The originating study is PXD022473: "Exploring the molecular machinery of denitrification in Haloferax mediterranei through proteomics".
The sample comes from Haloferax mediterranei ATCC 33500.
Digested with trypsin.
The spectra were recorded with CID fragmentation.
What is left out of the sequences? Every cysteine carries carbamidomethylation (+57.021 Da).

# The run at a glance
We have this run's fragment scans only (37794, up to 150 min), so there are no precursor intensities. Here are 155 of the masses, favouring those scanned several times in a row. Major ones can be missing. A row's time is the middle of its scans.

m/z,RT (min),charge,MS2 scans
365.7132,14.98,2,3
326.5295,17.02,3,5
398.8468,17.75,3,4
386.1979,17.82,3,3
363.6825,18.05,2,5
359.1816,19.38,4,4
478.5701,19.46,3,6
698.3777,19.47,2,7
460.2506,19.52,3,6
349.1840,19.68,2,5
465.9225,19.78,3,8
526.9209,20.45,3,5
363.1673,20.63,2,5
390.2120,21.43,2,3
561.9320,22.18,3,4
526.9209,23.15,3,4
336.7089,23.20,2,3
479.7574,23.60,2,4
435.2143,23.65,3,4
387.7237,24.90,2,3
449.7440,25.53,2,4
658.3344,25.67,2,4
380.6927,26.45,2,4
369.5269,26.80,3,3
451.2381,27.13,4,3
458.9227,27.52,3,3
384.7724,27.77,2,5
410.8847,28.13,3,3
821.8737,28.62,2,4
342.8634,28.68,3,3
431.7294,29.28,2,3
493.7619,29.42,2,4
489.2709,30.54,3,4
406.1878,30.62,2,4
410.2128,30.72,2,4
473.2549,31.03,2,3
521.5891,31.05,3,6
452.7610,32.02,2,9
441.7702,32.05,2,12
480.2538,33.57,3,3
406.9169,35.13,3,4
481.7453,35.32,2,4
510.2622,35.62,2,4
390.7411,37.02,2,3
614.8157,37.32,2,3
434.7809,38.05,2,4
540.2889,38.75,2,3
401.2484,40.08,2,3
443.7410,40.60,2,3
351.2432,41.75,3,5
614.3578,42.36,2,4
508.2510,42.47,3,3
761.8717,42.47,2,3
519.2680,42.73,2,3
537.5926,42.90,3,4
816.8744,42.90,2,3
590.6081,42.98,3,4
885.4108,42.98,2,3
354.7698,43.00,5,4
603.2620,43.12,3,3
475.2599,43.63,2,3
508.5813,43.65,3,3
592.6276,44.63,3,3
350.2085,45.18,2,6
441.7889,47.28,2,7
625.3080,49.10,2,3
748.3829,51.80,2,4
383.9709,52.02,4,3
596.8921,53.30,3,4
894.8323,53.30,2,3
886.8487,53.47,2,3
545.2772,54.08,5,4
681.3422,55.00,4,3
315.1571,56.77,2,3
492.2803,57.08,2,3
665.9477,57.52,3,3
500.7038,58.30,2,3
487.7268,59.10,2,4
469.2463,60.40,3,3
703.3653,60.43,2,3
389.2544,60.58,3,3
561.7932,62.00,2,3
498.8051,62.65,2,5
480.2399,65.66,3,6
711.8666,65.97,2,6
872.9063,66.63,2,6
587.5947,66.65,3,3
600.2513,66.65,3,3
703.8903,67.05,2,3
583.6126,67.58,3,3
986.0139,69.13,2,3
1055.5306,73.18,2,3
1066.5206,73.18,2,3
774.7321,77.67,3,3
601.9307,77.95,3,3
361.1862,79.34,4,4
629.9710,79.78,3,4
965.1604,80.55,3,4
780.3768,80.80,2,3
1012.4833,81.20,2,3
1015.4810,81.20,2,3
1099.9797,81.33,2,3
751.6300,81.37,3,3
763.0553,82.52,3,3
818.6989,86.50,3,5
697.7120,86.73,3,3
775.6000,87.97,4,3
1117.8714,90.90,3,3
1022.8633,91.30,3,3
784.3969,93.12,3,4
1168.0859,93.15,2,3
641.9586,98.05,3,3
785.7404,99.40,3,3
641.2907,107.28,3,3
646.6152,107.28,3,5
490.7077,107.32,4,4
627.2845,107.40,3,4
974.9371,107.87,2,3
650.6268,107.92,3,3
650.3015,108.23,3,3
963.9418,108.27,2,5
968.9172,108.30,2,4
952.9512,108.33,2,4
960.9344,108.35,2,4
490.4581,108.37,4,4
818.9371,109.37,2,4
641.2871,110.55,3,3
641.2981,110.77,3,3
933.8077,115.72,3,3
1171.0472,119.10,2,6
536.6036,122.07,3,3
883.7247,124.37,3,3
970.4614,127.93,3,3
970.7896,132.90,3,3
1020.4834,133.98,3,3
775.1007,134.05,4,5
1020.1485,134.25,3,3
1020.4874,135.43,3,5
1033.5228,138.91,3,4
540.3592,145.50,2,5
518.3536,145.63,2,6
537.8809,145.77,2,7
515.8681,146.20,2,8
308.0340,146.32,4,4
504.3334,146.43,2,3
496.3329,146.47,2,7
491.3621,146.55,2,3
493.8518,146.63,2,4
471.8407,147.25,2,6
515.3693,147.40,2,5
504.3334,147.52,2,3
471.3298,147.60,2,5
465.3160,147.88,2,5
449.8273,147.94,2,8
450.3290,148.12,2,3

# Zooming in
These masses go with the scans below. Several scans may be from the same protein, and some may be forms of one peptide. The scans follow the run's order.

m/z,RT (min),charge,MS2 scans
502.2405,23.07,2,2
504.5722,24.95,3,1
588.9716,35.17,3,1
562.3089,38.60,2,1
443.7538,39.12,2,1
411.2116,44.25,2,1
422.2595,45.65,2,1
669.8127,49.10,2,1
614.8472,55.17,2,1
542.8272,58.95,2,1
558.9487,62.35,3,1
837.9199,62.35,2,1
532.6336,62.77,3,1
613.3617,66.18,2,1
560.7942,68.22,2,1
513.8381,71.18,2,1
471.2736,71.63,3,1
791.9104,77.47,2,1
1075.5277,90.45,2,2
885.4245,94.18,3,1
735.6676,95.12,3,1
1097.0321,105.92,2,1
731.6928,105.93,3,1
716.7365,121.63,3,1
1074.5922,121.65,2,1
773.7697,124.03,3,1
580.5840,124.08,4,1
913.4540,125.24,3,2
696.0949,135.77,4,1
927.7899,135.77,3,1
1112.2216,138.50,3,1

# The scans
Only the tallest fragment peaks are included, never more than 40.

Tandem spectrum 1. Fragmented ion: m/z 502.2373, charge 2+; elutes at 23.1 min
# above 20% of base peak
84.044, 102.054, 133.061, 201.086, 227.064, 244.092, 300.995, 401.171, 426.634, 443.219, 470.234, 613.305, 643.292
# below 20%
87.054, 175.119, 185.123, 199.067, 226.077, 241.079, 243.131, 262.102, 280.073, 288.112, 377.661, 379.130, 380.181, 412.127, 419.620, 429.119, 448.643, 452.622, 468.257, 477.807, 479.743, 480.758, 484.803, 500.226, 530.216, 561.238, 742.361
Top candidate: IEEAAEVEN
ID confidence: near certain, 99%
Protein: Transcriptional regulator (HFX_1141, I3R3P7)
Matched peaks: y1 133.061; y2 262.102; b2 243.131; b4 443.219; b6 643.292; b7 742.361; y2-H2O 244.092; Imm-E-H2O 84.044; Imm-N 87.054; Imm-E 102.054

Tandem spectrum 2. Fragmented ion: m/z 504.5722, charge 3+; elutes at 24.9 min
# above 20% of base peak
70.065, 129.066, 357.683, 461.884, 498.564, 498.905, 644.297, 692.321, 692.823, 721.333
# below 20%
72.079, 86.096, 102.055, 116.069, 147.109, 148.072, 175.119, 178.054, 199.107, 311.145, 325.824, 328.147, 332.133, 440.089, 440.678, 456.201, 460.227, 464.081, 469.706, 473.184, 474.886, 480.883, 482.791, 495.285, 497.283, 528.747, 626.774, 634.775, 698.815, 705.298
Top candidate: AGPTELDDSEHNVK
ID confidence: toss-up, 60%
Close rivals: none of these - toss-up, 40%
Protein: HGPRTase-like protein (apt2, I3R3H9), if the peptide is right
Matched peaks: y4 497.283; y9(2+) 528.747; y12(2+) 692.321; y12(3+) 461.884; b2 129.066; b5 456.201; precursor-H2O(3+) 498.564; precursor-NH3(3+) 498.905; internal-PTE 328.147; internal-ELDD 473.184; Imm-P 70.065; Imm-V 72.079; Imm-L/I 86.096; Imm-E 102.055; y12(2+) 13C 692.823

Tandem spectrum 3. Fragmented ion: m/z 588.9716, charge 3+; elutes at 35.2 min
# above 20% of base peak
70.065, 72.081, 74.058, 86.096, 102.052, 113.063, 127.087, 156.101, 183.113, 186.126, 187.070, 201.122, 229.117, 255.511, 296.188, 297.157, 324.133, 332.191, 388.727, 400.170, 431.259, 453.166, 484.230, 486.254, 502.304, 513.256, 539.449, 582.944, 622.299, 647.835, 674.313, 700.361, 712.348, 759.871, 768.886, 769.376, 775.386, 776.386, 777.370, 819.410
Top candidate: EVIEGHEPVGESAVGAGK
ID confidence: very likely, 90%
Protein: Serine--tRNA ligase (serS, I3R646)
Matched peaks: y4 332.191; y5 431.259; y6 502.304; y9 775.386; y11(2+) 486.254; y14(2+) 647.835; y15(2+) 712.348; y16(2+) 768.886; b2 229.117; y8-H2O 700.361; y16-H2O(2+) 759.871; a2 201.122; internal-EG 187.070; Imm-P 70.065; Imm-V 72.081; Imm-L/I 86.096

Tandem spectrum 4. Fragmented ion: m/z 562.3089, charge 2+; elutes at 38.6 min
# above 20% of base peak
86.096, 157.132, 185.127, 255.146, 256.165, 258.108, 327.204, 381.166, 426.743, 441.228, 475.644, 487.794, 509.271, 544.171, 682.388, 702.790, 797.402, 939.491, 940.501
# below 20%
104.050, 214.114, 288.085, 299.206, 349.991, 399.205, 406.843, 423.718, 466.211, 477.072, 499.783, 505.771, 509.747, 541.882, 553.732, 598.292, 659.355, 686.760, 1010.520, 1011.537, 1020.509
Top candidate: IAAADPEIAPR
ID confidence: near certain, 99%
Protein: HEAT repeat containing protein (HFX_4074, I3R958)
Matched peaks: y6 682.388; y7 797.402; y7(2+) 399.205; y9 939.491; y10 1010.520; y10(2+) 505.771; b2 185.127; b3 256.165; b4 327.204; y2-NH3 255.146; a2 157.132; a4 299.206; internal-AAD 258.108; Imm-L/I 86.096

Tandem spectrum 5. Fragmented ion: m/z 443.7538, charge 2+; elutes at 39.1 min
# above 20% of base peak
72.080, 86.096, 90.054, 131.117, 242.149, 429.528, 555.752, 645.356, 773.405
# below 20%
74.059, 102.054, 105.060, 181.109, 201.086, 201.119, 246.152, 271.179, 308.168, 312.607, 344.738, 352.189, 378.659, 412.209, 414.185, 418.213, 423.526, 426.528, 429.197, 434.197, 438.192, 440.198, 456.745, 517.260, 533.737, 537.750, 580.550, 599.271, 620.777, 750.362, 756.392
Top candidate: LQEDIIR
ID confidence: very likely, 85%
Close rivals: none of these - long shot, 15%
Protein: HEAT repeat containing protein (HFX_4074, I3R958)
Matched peaks: y5 645.356; y6 773.405; b2 242.149; y2-NH3 271.179; y6-NH3 756.392; Imm-L/I 86.096; Imm-E 102.054

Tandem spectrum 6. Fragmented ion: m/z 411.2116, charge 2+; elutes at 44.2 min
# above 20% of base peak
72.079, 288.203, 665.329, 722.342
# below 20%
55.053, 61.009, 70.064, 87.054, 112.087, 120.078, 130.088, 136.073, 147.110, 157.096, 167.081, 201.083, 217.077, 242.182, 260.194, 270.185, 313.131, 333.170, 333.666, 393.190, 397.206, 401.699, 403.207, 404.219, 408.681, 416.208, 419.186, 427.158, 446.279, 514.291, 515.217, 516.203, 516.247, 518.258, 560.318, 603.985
Top candidate: VGFDDLR
ID confidence: near certain, 99%
Protein: Serine--tRNA ligase (serS, I3R646)
Matched peaks: y2 288.203; y4 518.258; y5 665.329; y5(2+) 333.170; y6 722.342; b2 157.096; b4 419.186; b5-H2O 516.203; Imm-V 72.079; Imm-R-NH3 112.087; Imm-F 120.078

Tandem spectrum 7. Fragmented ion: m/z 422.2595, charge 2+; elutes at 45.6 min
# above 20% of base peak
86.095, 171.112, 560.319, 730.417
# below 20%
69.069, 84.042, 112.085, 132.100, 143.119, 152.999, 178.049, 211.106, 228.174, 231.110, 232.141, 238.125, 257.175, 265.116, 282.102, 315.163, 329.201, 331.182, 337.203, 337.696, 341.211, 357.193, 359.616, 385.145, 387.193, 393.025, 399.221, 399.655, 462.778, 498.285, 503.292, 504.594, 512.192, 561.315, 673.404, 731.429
Top candidate: IGIGSALGR
ID confidence: near certain, 99%
Protein: HEAT repeat containing protein (HFX_4074, I3R958)
Matched peaks: y2 232.141; y5 503.292; y6 560.319; y7 673.404; y7(2+) 337.203; y8 730.417; b2 171.112; a2 143.119; Imm-L/I 86.095

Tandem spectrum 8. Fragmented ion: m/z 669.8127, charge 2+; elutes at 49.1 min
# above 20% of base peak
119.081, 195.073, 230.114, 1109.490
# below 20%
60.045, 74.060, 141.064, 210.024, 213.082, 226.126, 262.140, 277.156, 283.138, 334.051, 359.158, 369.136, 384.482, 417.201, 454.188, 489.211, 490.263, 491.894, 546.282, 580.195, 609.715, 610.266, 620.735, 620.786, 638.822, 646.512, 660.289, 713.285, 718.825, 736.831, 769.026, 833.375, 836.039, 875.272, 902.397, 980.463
Top candidate: TQEFVDELDDK
ID confidence: very likely, 90%
Protein: Transcriptional regulator (HFX_1141, I3R3P7)
Matched peaks: y2 262.140; y7 833.375; y7(2+) 417.201; y8 980.463; y9 1109.490; b2 230.114; b3 359.158; y10-H2O(2+) 610.266; a1 74.060

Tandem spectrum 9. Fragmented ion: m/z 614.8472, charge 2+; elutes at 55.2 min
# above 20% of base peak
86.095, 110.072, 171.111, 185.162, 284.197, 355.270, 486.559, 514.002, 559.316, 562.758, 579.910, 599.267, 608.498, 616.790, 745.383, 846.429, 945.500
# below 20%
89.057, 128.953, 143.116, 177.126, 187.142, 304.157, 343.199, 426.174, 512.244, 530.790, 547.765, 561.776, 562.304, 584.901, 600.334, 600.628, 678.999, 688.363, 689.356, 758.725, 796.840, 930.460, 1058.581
Top candidate: VALVTGEN(deam)GVLR
ID confidence: very likely, 85%
Close rivals: none of these - long shot, 15%
Protein: Putative selenoprotein (HFX_1008, I3R3B6)
Matched peaks: y5 559.316; y6 688.363; y7 745.383; y8 846.429; y9 945.500; y10 1058.581; b2 171.111; b3 284.197; a2 143.116; Imm-L/I 86.095

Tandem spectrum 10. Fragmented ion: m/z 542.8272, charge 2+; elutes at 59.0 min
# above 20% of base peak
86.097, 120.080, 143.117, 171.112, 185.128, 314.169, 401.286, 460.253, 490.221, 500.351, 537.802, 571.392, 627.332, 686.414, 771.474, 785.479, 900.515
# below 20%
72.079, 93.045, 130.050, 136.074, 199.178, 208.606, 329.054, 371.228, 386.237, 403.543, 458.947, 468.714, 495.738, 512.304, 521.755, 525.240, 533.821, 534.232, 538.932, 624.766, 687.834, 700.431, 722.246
Top candidate: LAEAEAVLLR
ID confidence: near certain, 99%
Protein: HEAT repeat containing protein (HFX_4074, I3R958)
Matched peaks: y3 401.286; y4 500.351; y5 571.392; y6 700.431; y7 771.474; y7(2+) 386.237; y8 900.515; b2 185.128; b3 314.169; precursor-H2O(2+) 533.821; internal-AV-CO 143.117; internal-AV 171.112; Imm-V 72.079; Imm-L/I 86.097

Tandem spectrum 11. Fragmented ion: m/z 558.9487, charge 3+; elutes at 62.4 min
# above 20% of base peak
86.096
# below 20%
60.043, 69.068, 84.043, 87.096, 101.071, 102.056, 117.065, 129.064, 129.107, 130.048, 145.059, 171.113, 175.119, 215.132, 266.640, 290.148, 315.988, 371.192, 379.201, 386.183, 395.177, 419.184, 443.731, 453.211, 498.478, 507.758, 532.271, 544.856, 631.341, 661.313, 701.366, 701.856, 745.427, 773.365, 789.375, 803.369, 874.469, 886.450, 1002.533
Top candidate: SGELKEELQELEDR
ID confidence: near certain, 99%
Protein: Serine--tRNA ligase (serS, I3R646)
Matched peaks: y1 175.119; y2 290.148; y3 419.184; y4 532.271; y4(2+) 266.640; y5 661.313; y6 789.375; y11(2+) 701.366; b2 145.059; b7 773.365; b8 886.450; b8(2+) 443.731; b9(2+) 507.758; y6-H2O(2+) 386.183; a1 60.043; a2 117.065; internal-ELQ 371.192; Imm-E-H2O 84.043; Imm-L/I 86.096; Imm-Q 101.071; Imm-E 102.056

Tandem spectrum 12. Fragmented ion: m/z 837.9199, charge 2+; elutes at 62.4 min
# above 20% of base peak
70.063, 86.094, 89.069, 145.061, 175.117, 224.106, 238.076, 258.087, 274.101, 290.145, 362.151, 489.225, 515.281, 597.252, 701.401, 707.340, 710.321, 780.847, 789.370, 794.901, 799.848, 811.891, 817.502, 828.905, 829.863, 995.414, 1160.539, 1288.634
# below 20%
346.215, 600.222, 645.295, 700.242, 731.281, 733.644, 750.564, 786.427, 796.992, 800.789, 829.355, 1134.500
The same neutral mass as scan 11, at another charge and at about the same time. The peaks in common include that scan's b2, y1, y2 and y6.
Top candidate: SGELKEELQELEDR
ID confidence: near certain, 99%
Protein: Serine--tRNA ligase (serS, I3R646)
Matched peaks: y1 175.117; y2 290.145; y6 789.370; y9 1160.539; y10 1288.634; b2 145.061; b3 274.101; b5 515.281; precursor-H2O(2+) 828.905; Imm-L/I 86.094

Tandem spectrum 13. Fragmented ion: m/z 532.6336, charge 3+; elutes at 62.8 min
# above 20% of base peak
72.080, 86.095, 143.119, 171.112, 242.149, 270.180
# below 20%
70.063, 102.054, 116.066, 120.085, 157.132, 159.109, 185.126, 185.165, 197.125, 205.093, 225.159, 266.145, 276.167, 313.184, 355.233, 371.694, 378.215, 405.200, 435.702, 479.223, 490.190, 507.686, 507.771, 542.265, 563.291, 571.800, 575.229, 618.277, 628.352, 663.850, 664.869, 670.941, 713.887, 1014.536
Top candidate: VAVALQPYLVHETR
ID confidence: near certain, 99%
Protein: HEAT repeat containing protein (HFX_4074, I3R958)
Matched peaks: y2 276.167; y4 542.265; y8 1014.536; y8(2+) 507.771; y9(2+) 571.800; y10(2+) 628.352; y11(2+) 663.850; b2 171.112; b3 270.180; y9-NH3(2+) 563.291; a2 143.119; internal-LQ 242.149; internal-ALQ 313.184; internal-AVAL 355.233; Imm-P 70.063; Imm-V 72.080; Imm-L/I 86.095; Imm-E 102.054

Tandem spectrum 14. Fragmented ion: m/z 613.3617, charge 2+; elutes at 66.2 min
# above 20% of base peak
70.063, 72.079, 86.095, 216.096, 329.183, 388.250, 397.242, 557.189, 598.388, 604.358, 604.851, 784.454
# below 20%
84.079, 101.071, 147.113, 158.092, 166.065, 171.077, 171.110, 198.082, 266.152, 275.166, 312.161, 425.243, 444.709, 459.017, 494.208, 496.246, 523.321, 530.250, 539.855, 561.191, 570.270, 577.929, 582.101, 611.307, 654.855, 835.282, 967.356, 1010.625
Top candidate: QSLLDAPIIQK
ID confidence: near certain, 99%
Protein: HGPRTase-like protein (apt2, I3R3H9)
Matched peaks: y1 147.113; y2 275.166; y3 388.250; y5 598.388; y7 784.454; y9 1010.625; b2 216.096; b3 329.183; b2-H2O 198.082; b3-NH3 312.161; b4-NH3 425.243; b6-NH3 611.307; a1 101.071; precursor-H2O(2+) 604.358; precursor-NH3(2+) 604.851; Imm-P 70.063; Imm-K-NH3 84.079; Imm-L/I 86.095

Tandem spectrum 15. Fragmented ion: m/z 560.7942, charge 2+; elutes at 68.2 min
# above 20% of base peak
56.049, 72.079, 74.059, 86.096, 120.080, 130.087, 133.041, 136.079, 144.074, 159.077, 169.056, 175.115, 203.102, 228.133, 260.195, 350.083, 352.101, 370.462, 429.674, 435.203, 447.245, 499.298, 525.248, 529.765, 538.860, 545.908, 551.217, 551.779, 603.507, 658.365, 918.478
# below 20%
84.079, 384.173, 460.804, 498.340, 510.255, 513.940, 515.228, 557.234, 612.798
Top candidate: unidentified

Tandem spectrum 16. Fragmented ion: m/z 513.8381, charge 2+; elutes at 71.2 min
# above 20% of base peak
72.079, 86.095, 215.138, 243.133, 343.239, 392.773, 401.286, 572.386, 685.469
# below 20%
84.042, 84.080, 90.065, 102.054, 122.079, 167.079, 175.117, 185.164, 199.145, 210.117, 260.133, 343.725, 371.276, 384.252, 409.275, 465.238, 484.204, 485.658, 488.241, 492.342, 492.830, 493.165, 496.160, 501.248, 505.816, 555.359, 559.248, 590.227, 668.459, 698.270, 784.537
Top candidate: EIVIK(carb)IIR
ID confidence: very likely, 90%
Protein: HGPRTase-like protein (apt2, I3R3H9)
Matched peaks: y1 175.117; y3 401.286; y4 572.386; y5 685.469; y5(2+) 343.239; y6 784.537; y6(2+) 392.773; b2 243.133; y4-NH3 555.359; a1 102.054; a2 215.138; Imm-V 72.079; Imm-L/I 86.095

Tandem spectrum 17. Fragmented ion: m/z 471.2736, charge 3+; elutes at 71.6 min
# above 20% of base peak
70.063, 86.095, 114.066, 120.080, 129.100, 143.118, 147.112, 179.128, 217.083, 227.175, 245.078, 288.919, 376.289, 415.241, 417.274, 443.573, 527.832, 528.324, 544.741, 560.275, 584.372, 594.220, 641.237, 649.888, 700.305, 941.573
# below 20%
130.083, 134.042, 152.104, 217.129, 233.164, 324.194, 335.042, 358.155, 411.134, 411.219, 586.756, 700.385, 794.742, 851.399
Top candidate: DEILLKDDLPLK
ID confidence: near certain, 99%
Protein: Serine--tRNA ligase (serS, I3R646)
Matched peaks: y1 147.112; y3(2+) 179.128; y6 700.385; y8 941.573; y9(2+) 527.832; y10(2+) 584.372; b2 245.078; b3 358.155; a2 217.083; internal-IL 227.175; Imm-P 70.063; Imm-L/I 86.095

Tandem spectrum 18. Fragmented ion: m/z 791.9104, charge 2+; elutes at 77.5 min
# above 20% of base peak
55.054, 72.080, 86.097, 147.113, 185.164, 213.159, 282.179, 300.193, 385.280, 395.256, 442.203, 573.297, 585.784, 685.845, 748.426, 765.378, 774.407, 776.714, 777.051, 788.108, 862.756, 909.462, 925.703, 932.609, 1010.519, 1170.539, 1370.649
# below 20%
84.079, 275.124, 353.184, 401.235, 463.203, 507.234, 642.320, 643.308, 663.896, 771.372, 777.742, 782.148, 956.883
Top candidate: VLSLCTGDLTFASAK
ID confidence: very likely, 90%
Protein: Serine--tRNA ligase (serS, I3R646)
Matched peaks: y1 147.113; y9 909.462; y10 1010.519; y11 1170.539; y11(2+) 585.784; y12(2+) 642.320; y13 1370.649; y13(2+) 685.845; b2 213.159; b3 300.193; b5 573.297; b3-H2O 282.179; a2 185.164; Imm-V 72.080; Imm-L/I 86.097

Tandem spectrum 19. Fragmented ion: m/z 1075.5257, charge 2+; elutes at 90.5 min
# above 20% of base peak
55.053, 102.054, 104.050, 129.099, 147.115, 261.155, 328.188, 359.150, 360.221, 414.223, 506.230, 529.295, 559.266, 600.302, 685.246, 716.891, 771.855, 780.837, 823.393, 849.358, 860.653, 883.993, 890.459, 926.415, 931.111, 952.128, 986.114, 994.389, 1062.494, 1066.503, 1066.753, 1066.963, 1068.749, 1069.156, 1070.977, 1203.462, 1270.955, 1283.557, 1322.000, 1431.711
Top candidate: TQEFVDELDDKLDEIVNK
ID confidence: very likely, 90%
Protein: Transcriptional regulator (HFX_1141, I3R3P7)
Matched peaks: y1 147.115; y2 261.155; y3 360.221; b3 359.150; b4 506.230; b7 849.358; precursor-H2O(2+) 1066.503; Imm-E 102.054

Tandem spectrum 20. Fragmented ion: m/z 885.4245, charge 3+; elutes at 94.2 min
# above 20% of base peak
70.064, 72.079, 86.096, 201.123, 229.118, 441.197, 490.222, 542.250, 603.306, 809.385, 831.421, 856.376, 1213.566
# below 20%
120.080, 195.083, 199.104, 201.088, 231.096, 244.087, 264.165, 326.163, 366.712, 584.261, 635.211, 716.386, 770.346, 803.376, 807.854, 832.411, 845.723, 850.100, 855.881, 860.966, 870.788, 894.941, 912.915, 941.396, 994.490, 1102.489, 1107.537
Top candidate: DLPDEVTPHYDLGEELDIIDEAR
ID confidence: very likely, 90%
Protein: Serine--tRNA ligase (serS, I3R646)
Matched peaks: y4 490.222; y5 603.306; y6 716.386; y7 831.421; y19(2+) 1107.537; y21(2+) 1213.566; y21(3+) 809.385; b2 229.118; b4 441.197; b7 770.346; b10(2+) 584.261; b15(2+) 855.881; a2 201.123; internal-EA 201.088; Imm-P 70.064; Imm-V 72.079; Imm-L/I 86.096; b15(2+) 13C 856.376

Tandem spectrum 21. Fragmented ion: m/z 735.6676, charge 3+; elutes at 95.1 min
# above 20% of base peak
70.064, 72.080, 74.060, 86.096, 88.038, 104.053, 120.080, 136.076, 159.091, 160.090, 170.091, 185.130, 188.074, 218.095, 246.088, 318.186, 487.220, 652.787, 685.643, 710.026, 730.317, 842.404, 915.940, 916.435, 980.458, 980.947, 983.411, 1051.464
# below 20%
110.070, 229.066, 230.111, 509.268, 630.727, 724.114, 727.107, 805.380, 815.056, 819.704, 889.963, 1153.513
Top candidate: NMEGVDVDHIIDVYDEWR
ID confidence: toss-up, 60%
Close rivals: none of these - toss-up, 40%
Protein: Serine--tRNA ligase (serS, I3R646), if the peptide is right
Matched peaks: y15(2+) 915.940; y16(2+) 980.458; b2 246.088; b2-NH3 229.066; a2 218.095; Imm-V 72.080; Imm-L/I 86.096; Imm-D 88.038; Imm-M 104.053; Imm-H 110.070; Imm-Y 136.076; Imm-W 159.091

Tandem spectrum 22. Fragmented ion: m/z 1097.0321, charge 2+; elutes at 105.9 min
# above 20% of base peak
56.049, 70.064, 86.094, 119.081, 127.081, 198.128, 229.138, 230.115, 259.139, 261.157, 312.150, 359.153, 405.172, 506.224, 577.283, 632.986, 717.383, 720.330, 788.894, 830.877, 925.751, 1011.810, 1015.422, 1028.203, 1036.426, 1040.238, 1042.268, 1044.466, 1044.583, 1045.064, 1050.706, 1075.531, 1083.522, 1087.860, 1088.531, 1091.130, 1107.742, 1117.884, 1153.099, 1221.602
Top candidate: TQEFVDELDDK(carb)LDEIVNK
ID confidence: toss-up, 40%
Close rivals: none of these - toss-up, 60%
Protein: Transcriptional regulator (HFX_1141, I3R3P7), if the peptide is right
Matched peaks: y2 261.157; y6 717.383; b2 230.115; b3 359.153; b4 506.224; b6 720.330; precursor-NH3(2+) 1088.531; Imm-L/I 86.094

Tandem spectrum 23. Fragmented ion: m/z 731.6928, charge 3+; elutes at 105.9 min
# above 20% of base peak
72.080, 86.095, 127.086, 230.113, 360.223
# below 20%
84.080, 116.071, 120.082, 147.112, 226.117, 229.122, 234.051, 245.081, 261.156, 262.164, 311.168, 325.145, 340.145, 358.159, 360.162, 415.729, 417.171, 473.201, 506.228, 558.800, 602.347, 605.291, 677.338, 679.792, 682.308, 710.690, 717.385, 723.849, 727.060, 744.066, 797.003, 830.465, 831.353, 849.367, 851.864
Relative to scan 19, the neutral mass is about 43.02 Da heavier. Recurring here: scan 19's b4, b7, y1, y2 and y3.
Top candidate: TQEFVDELDDK(carb)LDEIVNK
ID confidence: very likely, 90%
Protein: Transcriptional regulator (HFX_1141, I3R3P7)
Matched peaks: y1 147.112; y2 261.156; y3 360.223; y5 602.347; y6 717.385; y7 830.465; y7(2+) 415.729; y9(2+) 558.800; b2 230.113; b4 506.228; b5 605.291; b7 849.367; b11(2+) 682.308; b7-H2O 831.353; b14-H2O(2+) 851.864; internal-DEL 358.159; Imm-V 72.080; Imm-K-NH3 84.080; Imm-L/I 86.095; Imm-F 120.082

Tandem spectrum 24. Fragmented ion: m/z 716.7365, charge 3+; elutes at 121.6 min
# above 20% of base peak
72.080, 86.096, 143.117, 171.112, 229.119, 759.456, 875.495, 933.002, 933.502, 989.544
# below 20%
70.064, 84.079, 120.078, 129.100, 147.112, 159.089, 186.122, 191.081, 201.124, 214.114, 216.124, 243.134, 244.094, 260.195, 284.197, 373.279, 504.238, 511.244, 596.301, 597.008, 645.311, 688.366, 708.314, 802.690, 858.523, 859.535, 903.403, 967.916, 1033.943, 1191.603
Top candidate: AVLDALDHIGADVVDTVAIIK
ID confidence: very likely, 90%
Protein: HGPRTase-like protein (apt2, I3R3H9)
Matched peaks: y1 147.112; y2 260.195; y3 373.279; y7 759.456; y8 858.523; y17(2+) 875.495; y18(2+) 933.002; y19(2+) 989.544; b2 171.112; b3 284.197; b12 1191.603; b12(2+) 596.301; y1-H2O 129.100; a2 143.117; internal-TV 201.124; internal-LD 229.119; internal-GAD 244.094; Imm-V 72.080; Imm-K-NH3 84.079; Imm-L/I 86.096; y18(2+) 13C 933.502

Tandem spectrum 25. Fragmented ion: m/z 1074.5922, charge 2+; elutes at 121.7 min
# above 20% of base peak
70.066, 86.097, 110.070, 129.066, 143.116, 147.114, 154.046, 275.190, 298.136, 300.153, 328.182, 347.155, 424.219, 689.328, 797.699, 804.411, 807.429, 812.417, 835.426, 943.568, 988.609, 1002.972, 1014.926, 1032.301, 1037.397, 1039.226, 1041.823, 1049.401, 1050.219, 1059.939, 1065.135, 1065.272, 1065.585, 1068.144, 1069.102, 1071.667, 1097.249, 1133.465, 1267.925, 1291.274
Top candidate: AVLDALDHIGADVVDTVAIIK
ID confidence: toss-up, 60%
Close rivals: none of these - toss-up, 40%
Protein: HGPRTase-like protein (apt2, I3R3H9), if the peptide is right
Matched peaks: y1 147.114; b8 835.426; a2 143.116; precursor-H2O(2+) 1065.585; Imm-L/I 86.097; Imm-H 110.070

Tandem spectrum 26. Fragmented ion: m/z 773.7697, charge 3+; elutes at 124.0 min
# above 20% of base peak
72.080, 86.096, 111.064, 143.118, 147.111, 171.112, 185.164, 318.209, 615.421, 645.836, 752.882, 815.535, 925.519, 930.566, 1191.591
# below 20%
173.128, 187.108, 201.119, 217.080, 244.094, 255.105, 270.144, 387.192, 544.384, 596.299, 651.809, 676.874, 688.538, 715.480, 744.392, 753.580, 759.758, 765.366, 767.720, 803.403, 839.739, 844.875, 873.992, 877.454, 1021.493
Top candidate: AVLDALDHIGADVVDTVAIIKK(carb)
ID confidence: toss-up, 45%
Close rivals: AVLDALDHIGADVVDTVAIIK(carb)K - toss-up, 45%
These differ only in where the modification sits.
Protein: HGPRTase-like protein (apt2, I3R3H9)
Matched peaks for the leading candidate: y2 318.209; y4 544.384; y5 615.421; y7 815.535; y8 930.566; y17(2+) 925.519; b2 171.112; b12 1191.591; b12(2+) 596.299; b13(2+) 645.836; b15(2+) 752.882; b16(2+) 803.403; a2 143.118; internal-DT 217.080; internal-GAD 244.094; Imm-V 72.080; Imm-L/I 86.096

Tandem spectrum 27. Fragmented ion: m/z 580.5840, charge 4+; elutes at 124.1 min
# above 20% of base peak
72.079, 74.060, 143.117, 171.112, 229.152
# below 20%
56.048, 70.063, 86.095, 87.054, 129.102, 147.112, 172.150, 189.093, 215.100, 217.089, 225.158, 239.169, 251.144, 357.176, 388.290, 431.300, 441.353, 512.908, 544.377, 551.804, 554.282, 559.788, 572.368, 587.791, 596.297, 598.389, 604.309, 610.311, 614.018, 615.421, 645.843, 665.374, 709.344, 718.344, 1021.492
Top candidate: AVLDALDHIGADVVDTVAIIK(carb)K
ID confidence: toss-up, 40%
Close rivals: none of these - toss-up, 60%
Protein: HGPRTase-like protein (apt2, I3R3H9), if the peptide is right
Matched peaks: y1 147.112; y1(2+) 74.060; y3 431.300; y4 544.377; y5 615.421; b2 171.112; b12(2+) 596.297; b13(2+) 645.843; y1-H2O 129.102; y5-NH3 598.389; a2 143.117; internal-DV 215.100; internal-IGAD 357.176; Imm-V 72.079; Imm-L/I 86.095

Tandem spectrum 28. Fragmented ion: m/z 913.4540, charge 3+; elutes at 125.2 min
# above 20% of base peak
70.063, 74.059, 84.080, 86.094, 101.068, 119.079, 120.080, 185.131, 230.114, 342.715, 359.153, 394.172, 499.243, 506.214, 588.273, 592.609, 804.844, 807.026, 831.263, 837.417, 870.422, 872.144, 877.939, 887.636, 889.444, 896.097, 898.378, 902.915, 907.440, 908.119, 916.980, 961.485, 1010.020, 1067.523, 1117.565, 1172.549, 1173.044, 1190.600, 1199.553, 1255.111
Top candidate: TQEFVDELDDKLDEIVNKLESMK
ID confidence: toss-up, 60%
Close rivals: none of these - toss-up, 40%
Protein: Transcriptional regulator (HFX_1141, I3R3P7), if the peptide is right
Matched peaks: y1(2+) 74.059; y17(2+) 1010.020; y18(2+) 1067.523; y20(2+) 1190.600; y21(2+) 1255.111; b2 230.114; b3 359.153; b4 506.214; precursor-H2O(3+) 907.440; Imm-K-NH3 84.080; Imm-L/I 86.094; Imm-F 120.080

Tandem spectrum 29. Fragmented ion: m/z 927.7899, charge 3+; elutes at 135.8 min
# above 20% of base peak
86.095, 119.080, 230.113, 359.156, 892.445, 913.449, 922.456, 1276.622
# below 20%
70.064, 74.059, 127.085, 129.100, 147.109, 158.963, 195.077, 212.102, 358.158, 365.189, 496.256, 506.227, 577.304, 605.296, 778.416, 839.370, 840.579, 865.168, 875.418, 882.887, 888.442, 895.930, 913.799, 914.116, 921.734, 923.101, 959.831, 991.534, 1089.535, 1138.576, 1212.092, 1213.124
Top candidate: TQEFVDELDDKLDEIVNK(carb)LESMK
ID confidence: toss-up, 40%
Close rivals: none of these - toss-up, 60%
Protein: Transcriptional regulator (HFX_1141, I3R3P7), if the peptide is right
Matched peaks: y1(2+) 74.059; y3 365.189; y6 778.416; y7 892.445; y8 991.534; y19(2+) 1138.576; y20(2+) 1212.092; y21(2+) 1276.622; b2 230.113; b3 359.156; b4 506.227; b5 605.296; b14(2+) 839.370; b15(2+) 895.930; y7-NH3 875.418; b2-H2O 212.102; a5 577.304; Imm-L/I 86.095

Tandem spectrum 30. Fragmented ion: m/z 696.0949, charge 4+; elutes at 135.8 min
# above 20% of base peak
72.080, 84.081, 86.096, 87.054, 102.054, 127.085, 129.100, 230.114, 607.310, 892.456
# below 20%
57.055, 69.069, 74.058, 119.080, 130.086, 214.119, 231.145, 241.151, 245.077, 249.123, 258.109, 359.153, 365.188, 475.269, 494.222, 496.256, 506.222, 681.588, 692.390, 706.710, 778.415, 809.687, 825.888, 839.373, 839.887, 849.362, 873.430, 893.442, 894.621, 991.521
Relative to scan 23, the neutral mass is about 588.29 Da heavier. The peaks in common include scan 23's b2, b4 and b7.
Top candidate: TQEFVDELDDKLDEIVNK(carb)LESMK
ID confidence: very likely, 90%
Protein: Transcriptional regulator (HFX_1141, I3R3P7)
Matched peaks: y3 365.188; y4 494.222; y5 607.310; y6 778.415; y7 892.456; y8 991.521; b2 230.114; b3 359.153; b4 506.222; b7 849.362; b14(2+) 839.373; y1-H2O 129.100; y1-NH3 130.086; internal-VN 214.119; internal-DE 245.077; internal-QE 258.109; Imm-V 72.080; Imm-K-NH3 84.081; Imm-L/I 86.096; Imm-N 87.054; Imm-E 102.054

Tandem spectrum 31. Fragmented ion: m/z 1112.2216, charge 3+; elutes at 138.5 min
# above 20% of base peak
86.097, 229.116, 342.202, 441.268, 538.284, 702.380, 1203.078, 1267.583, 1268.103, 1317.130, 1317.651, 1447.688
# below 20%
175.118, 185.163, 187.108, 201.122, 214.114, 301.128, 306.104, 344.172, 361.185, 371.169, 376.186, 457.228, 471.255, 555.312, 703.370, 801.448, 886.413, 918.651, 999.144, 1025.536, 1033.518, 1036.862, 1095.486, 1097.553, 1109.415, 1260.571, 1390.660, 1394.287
Top candidate: VELVNFVEPDESYDRLEALVDEAAEVLDR
ID confidence: very likely, 90%
Protein: Serine--tRNA ligase (serS, I3R646)
Matched peaks: y1 175.118; y21(2+) 1203.078; y22(2+) 1267.583; y24(2+) 1390.660; y25(2+) 1447.688; b2 229.116; b3 342.202; b4 441.268; b5 555.312; b6 702.380; b7 801.448; b23(2+) 1317.130; b5-NH3 538.284; a2 201.122; internal-VNF 361.185; internal-FVE 376.186; internal-LVDE 457.228; Imm-L/I 86.097

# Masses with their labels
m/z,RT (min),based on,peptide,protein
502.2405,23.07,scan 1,IEEAAEVEN,Transcriptional regulator (I3R3P7)
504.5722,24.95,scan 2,AGPTELDDSEHNVK (uncertain),"apt2, if the peptide is right"
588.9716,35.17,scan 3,EVIEGHEPVGESAVGAGK,serS
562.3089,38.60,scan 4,IAAADPEIAPR,HEAT repeat containing protein (I3R958)
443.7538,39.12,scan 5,LQEDIIR,HEAT repeat containing protein (I3R958)
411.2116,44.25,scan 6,VGFDDLR,serS
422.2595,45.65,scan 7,IGIGSALGR,HEAT repeat containing protein (I3R958)
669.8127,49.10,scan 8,TQEFVDELDDK,Transcriptional regulator (I3R3P7)
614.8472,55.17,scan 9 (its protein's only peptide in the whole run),VALVTGEN(deam)GVLR,Putative selenoprotein (I3R3B6) (rests on one peptide)
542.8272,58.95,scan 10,LAEAEAVLLR,HEAT repeat containing protein (I3R958)
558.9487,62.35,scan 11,SGELKEELQELEDR,serS
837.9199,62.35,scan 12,SGELKEELQELEDR,serS
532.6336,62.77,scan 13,VAVALQPYLVHETR,HEAT repeat containing protein (I3R958)
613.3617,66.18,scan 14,QSLLDAPIIQK,apt2
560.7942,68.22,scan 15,unknown,-
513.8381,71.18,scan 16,EIVIK(carb)IIR,apt2
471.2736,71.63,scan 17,DEILLKDDLPLK,serS
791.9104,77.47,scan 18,VLSLCTGDLTFASAK,serS
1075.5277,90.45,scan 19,TQEFVDELDDKLDEIVNK,Transcriptional regulator (I3R3P7)
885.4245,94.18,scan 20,DLPDEVTPHYDLGEELDIIDEAR,serS
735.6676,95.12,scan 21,NMEGVDVDHIIDVYDEWR (uncertain),"serS, if the peptide is right"
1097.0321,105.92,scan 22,TQEFVDELDDK(carb)LDEIVNK (only a guess),"Transcriptional regulator (I3R3P7), if the peptide is right"
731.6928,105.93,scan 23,TQEFVDELDDK(carb)LDEIVNK,Transcriptional regulator (I3R3P7)
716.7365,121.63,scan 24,AVLDALDHIGADVVDTVAIIK,apt2
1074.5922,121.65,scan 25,AVLDALDHIGADVVDTVAIIK (uncertain),"apt2, if the peptide is right"
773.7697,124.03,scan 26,AVLDALDHIGADVVDTVAIIKK(carb) (site uncertain),apt2
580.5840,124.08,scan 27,AVLDALDHIGADVVDTVAIIK(carb)K (only a guess),"apt2, if the peptide is right"
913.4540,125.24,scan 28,TQEFVDELDDKLDEIVNKLESMK (uncertain),"Transcriptional regulator (I3R3P7), if the peptide is right"
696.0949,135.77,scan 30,TQEFVDELDDKLDEIVNK(carb)LESMK,Transcriptional regulator (I3R3P7)
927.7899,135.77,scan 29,TQEFVDELDDKLDEIVNK(carb)LESMK (only a guess),"Transcriptional regulator (I3R3P7), if the peptide is right"
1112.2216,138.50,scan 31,VELVNFVEPDESYDRLEALVDEAAEVLDR,serS

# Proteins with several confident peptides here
- Scans 1, 8, 19, 23 and 30: 4 peptides of Transcriptional regulator (HFX_1141, I3R3P7). These scans cover residues 70-101 of its 101 residues. Scans 22, 28 and 29 may belong here too.
- Scans 3, 6, 11, 12, 17, 18, 20 and 31: 7 peptides of Serine--tRNA ligase (serS, I3R646). These scans cover residues 78-91, 129-158, 253-264, 295-323, 330-344 and 441-458 of its 460 residues. Scan 21 may belong here too.
- Scans 4, 5, 7, 10 and 13: 5 peptides of HEAT repeat containing protein (HFX_4074, I3R958). These scans cover residues 66-79, 129-138, 229-237, 354-364 and 414-420 of its 675 residues.
- Scans 14, 16, 24 and 26: 4 peptides of HGPRTase-like protein (apt2, I3R3H9). These scans cover residues 6-16, 40-47 and 132-153 of its 188 residues. Scans 2, 25 and 27 may belong here too.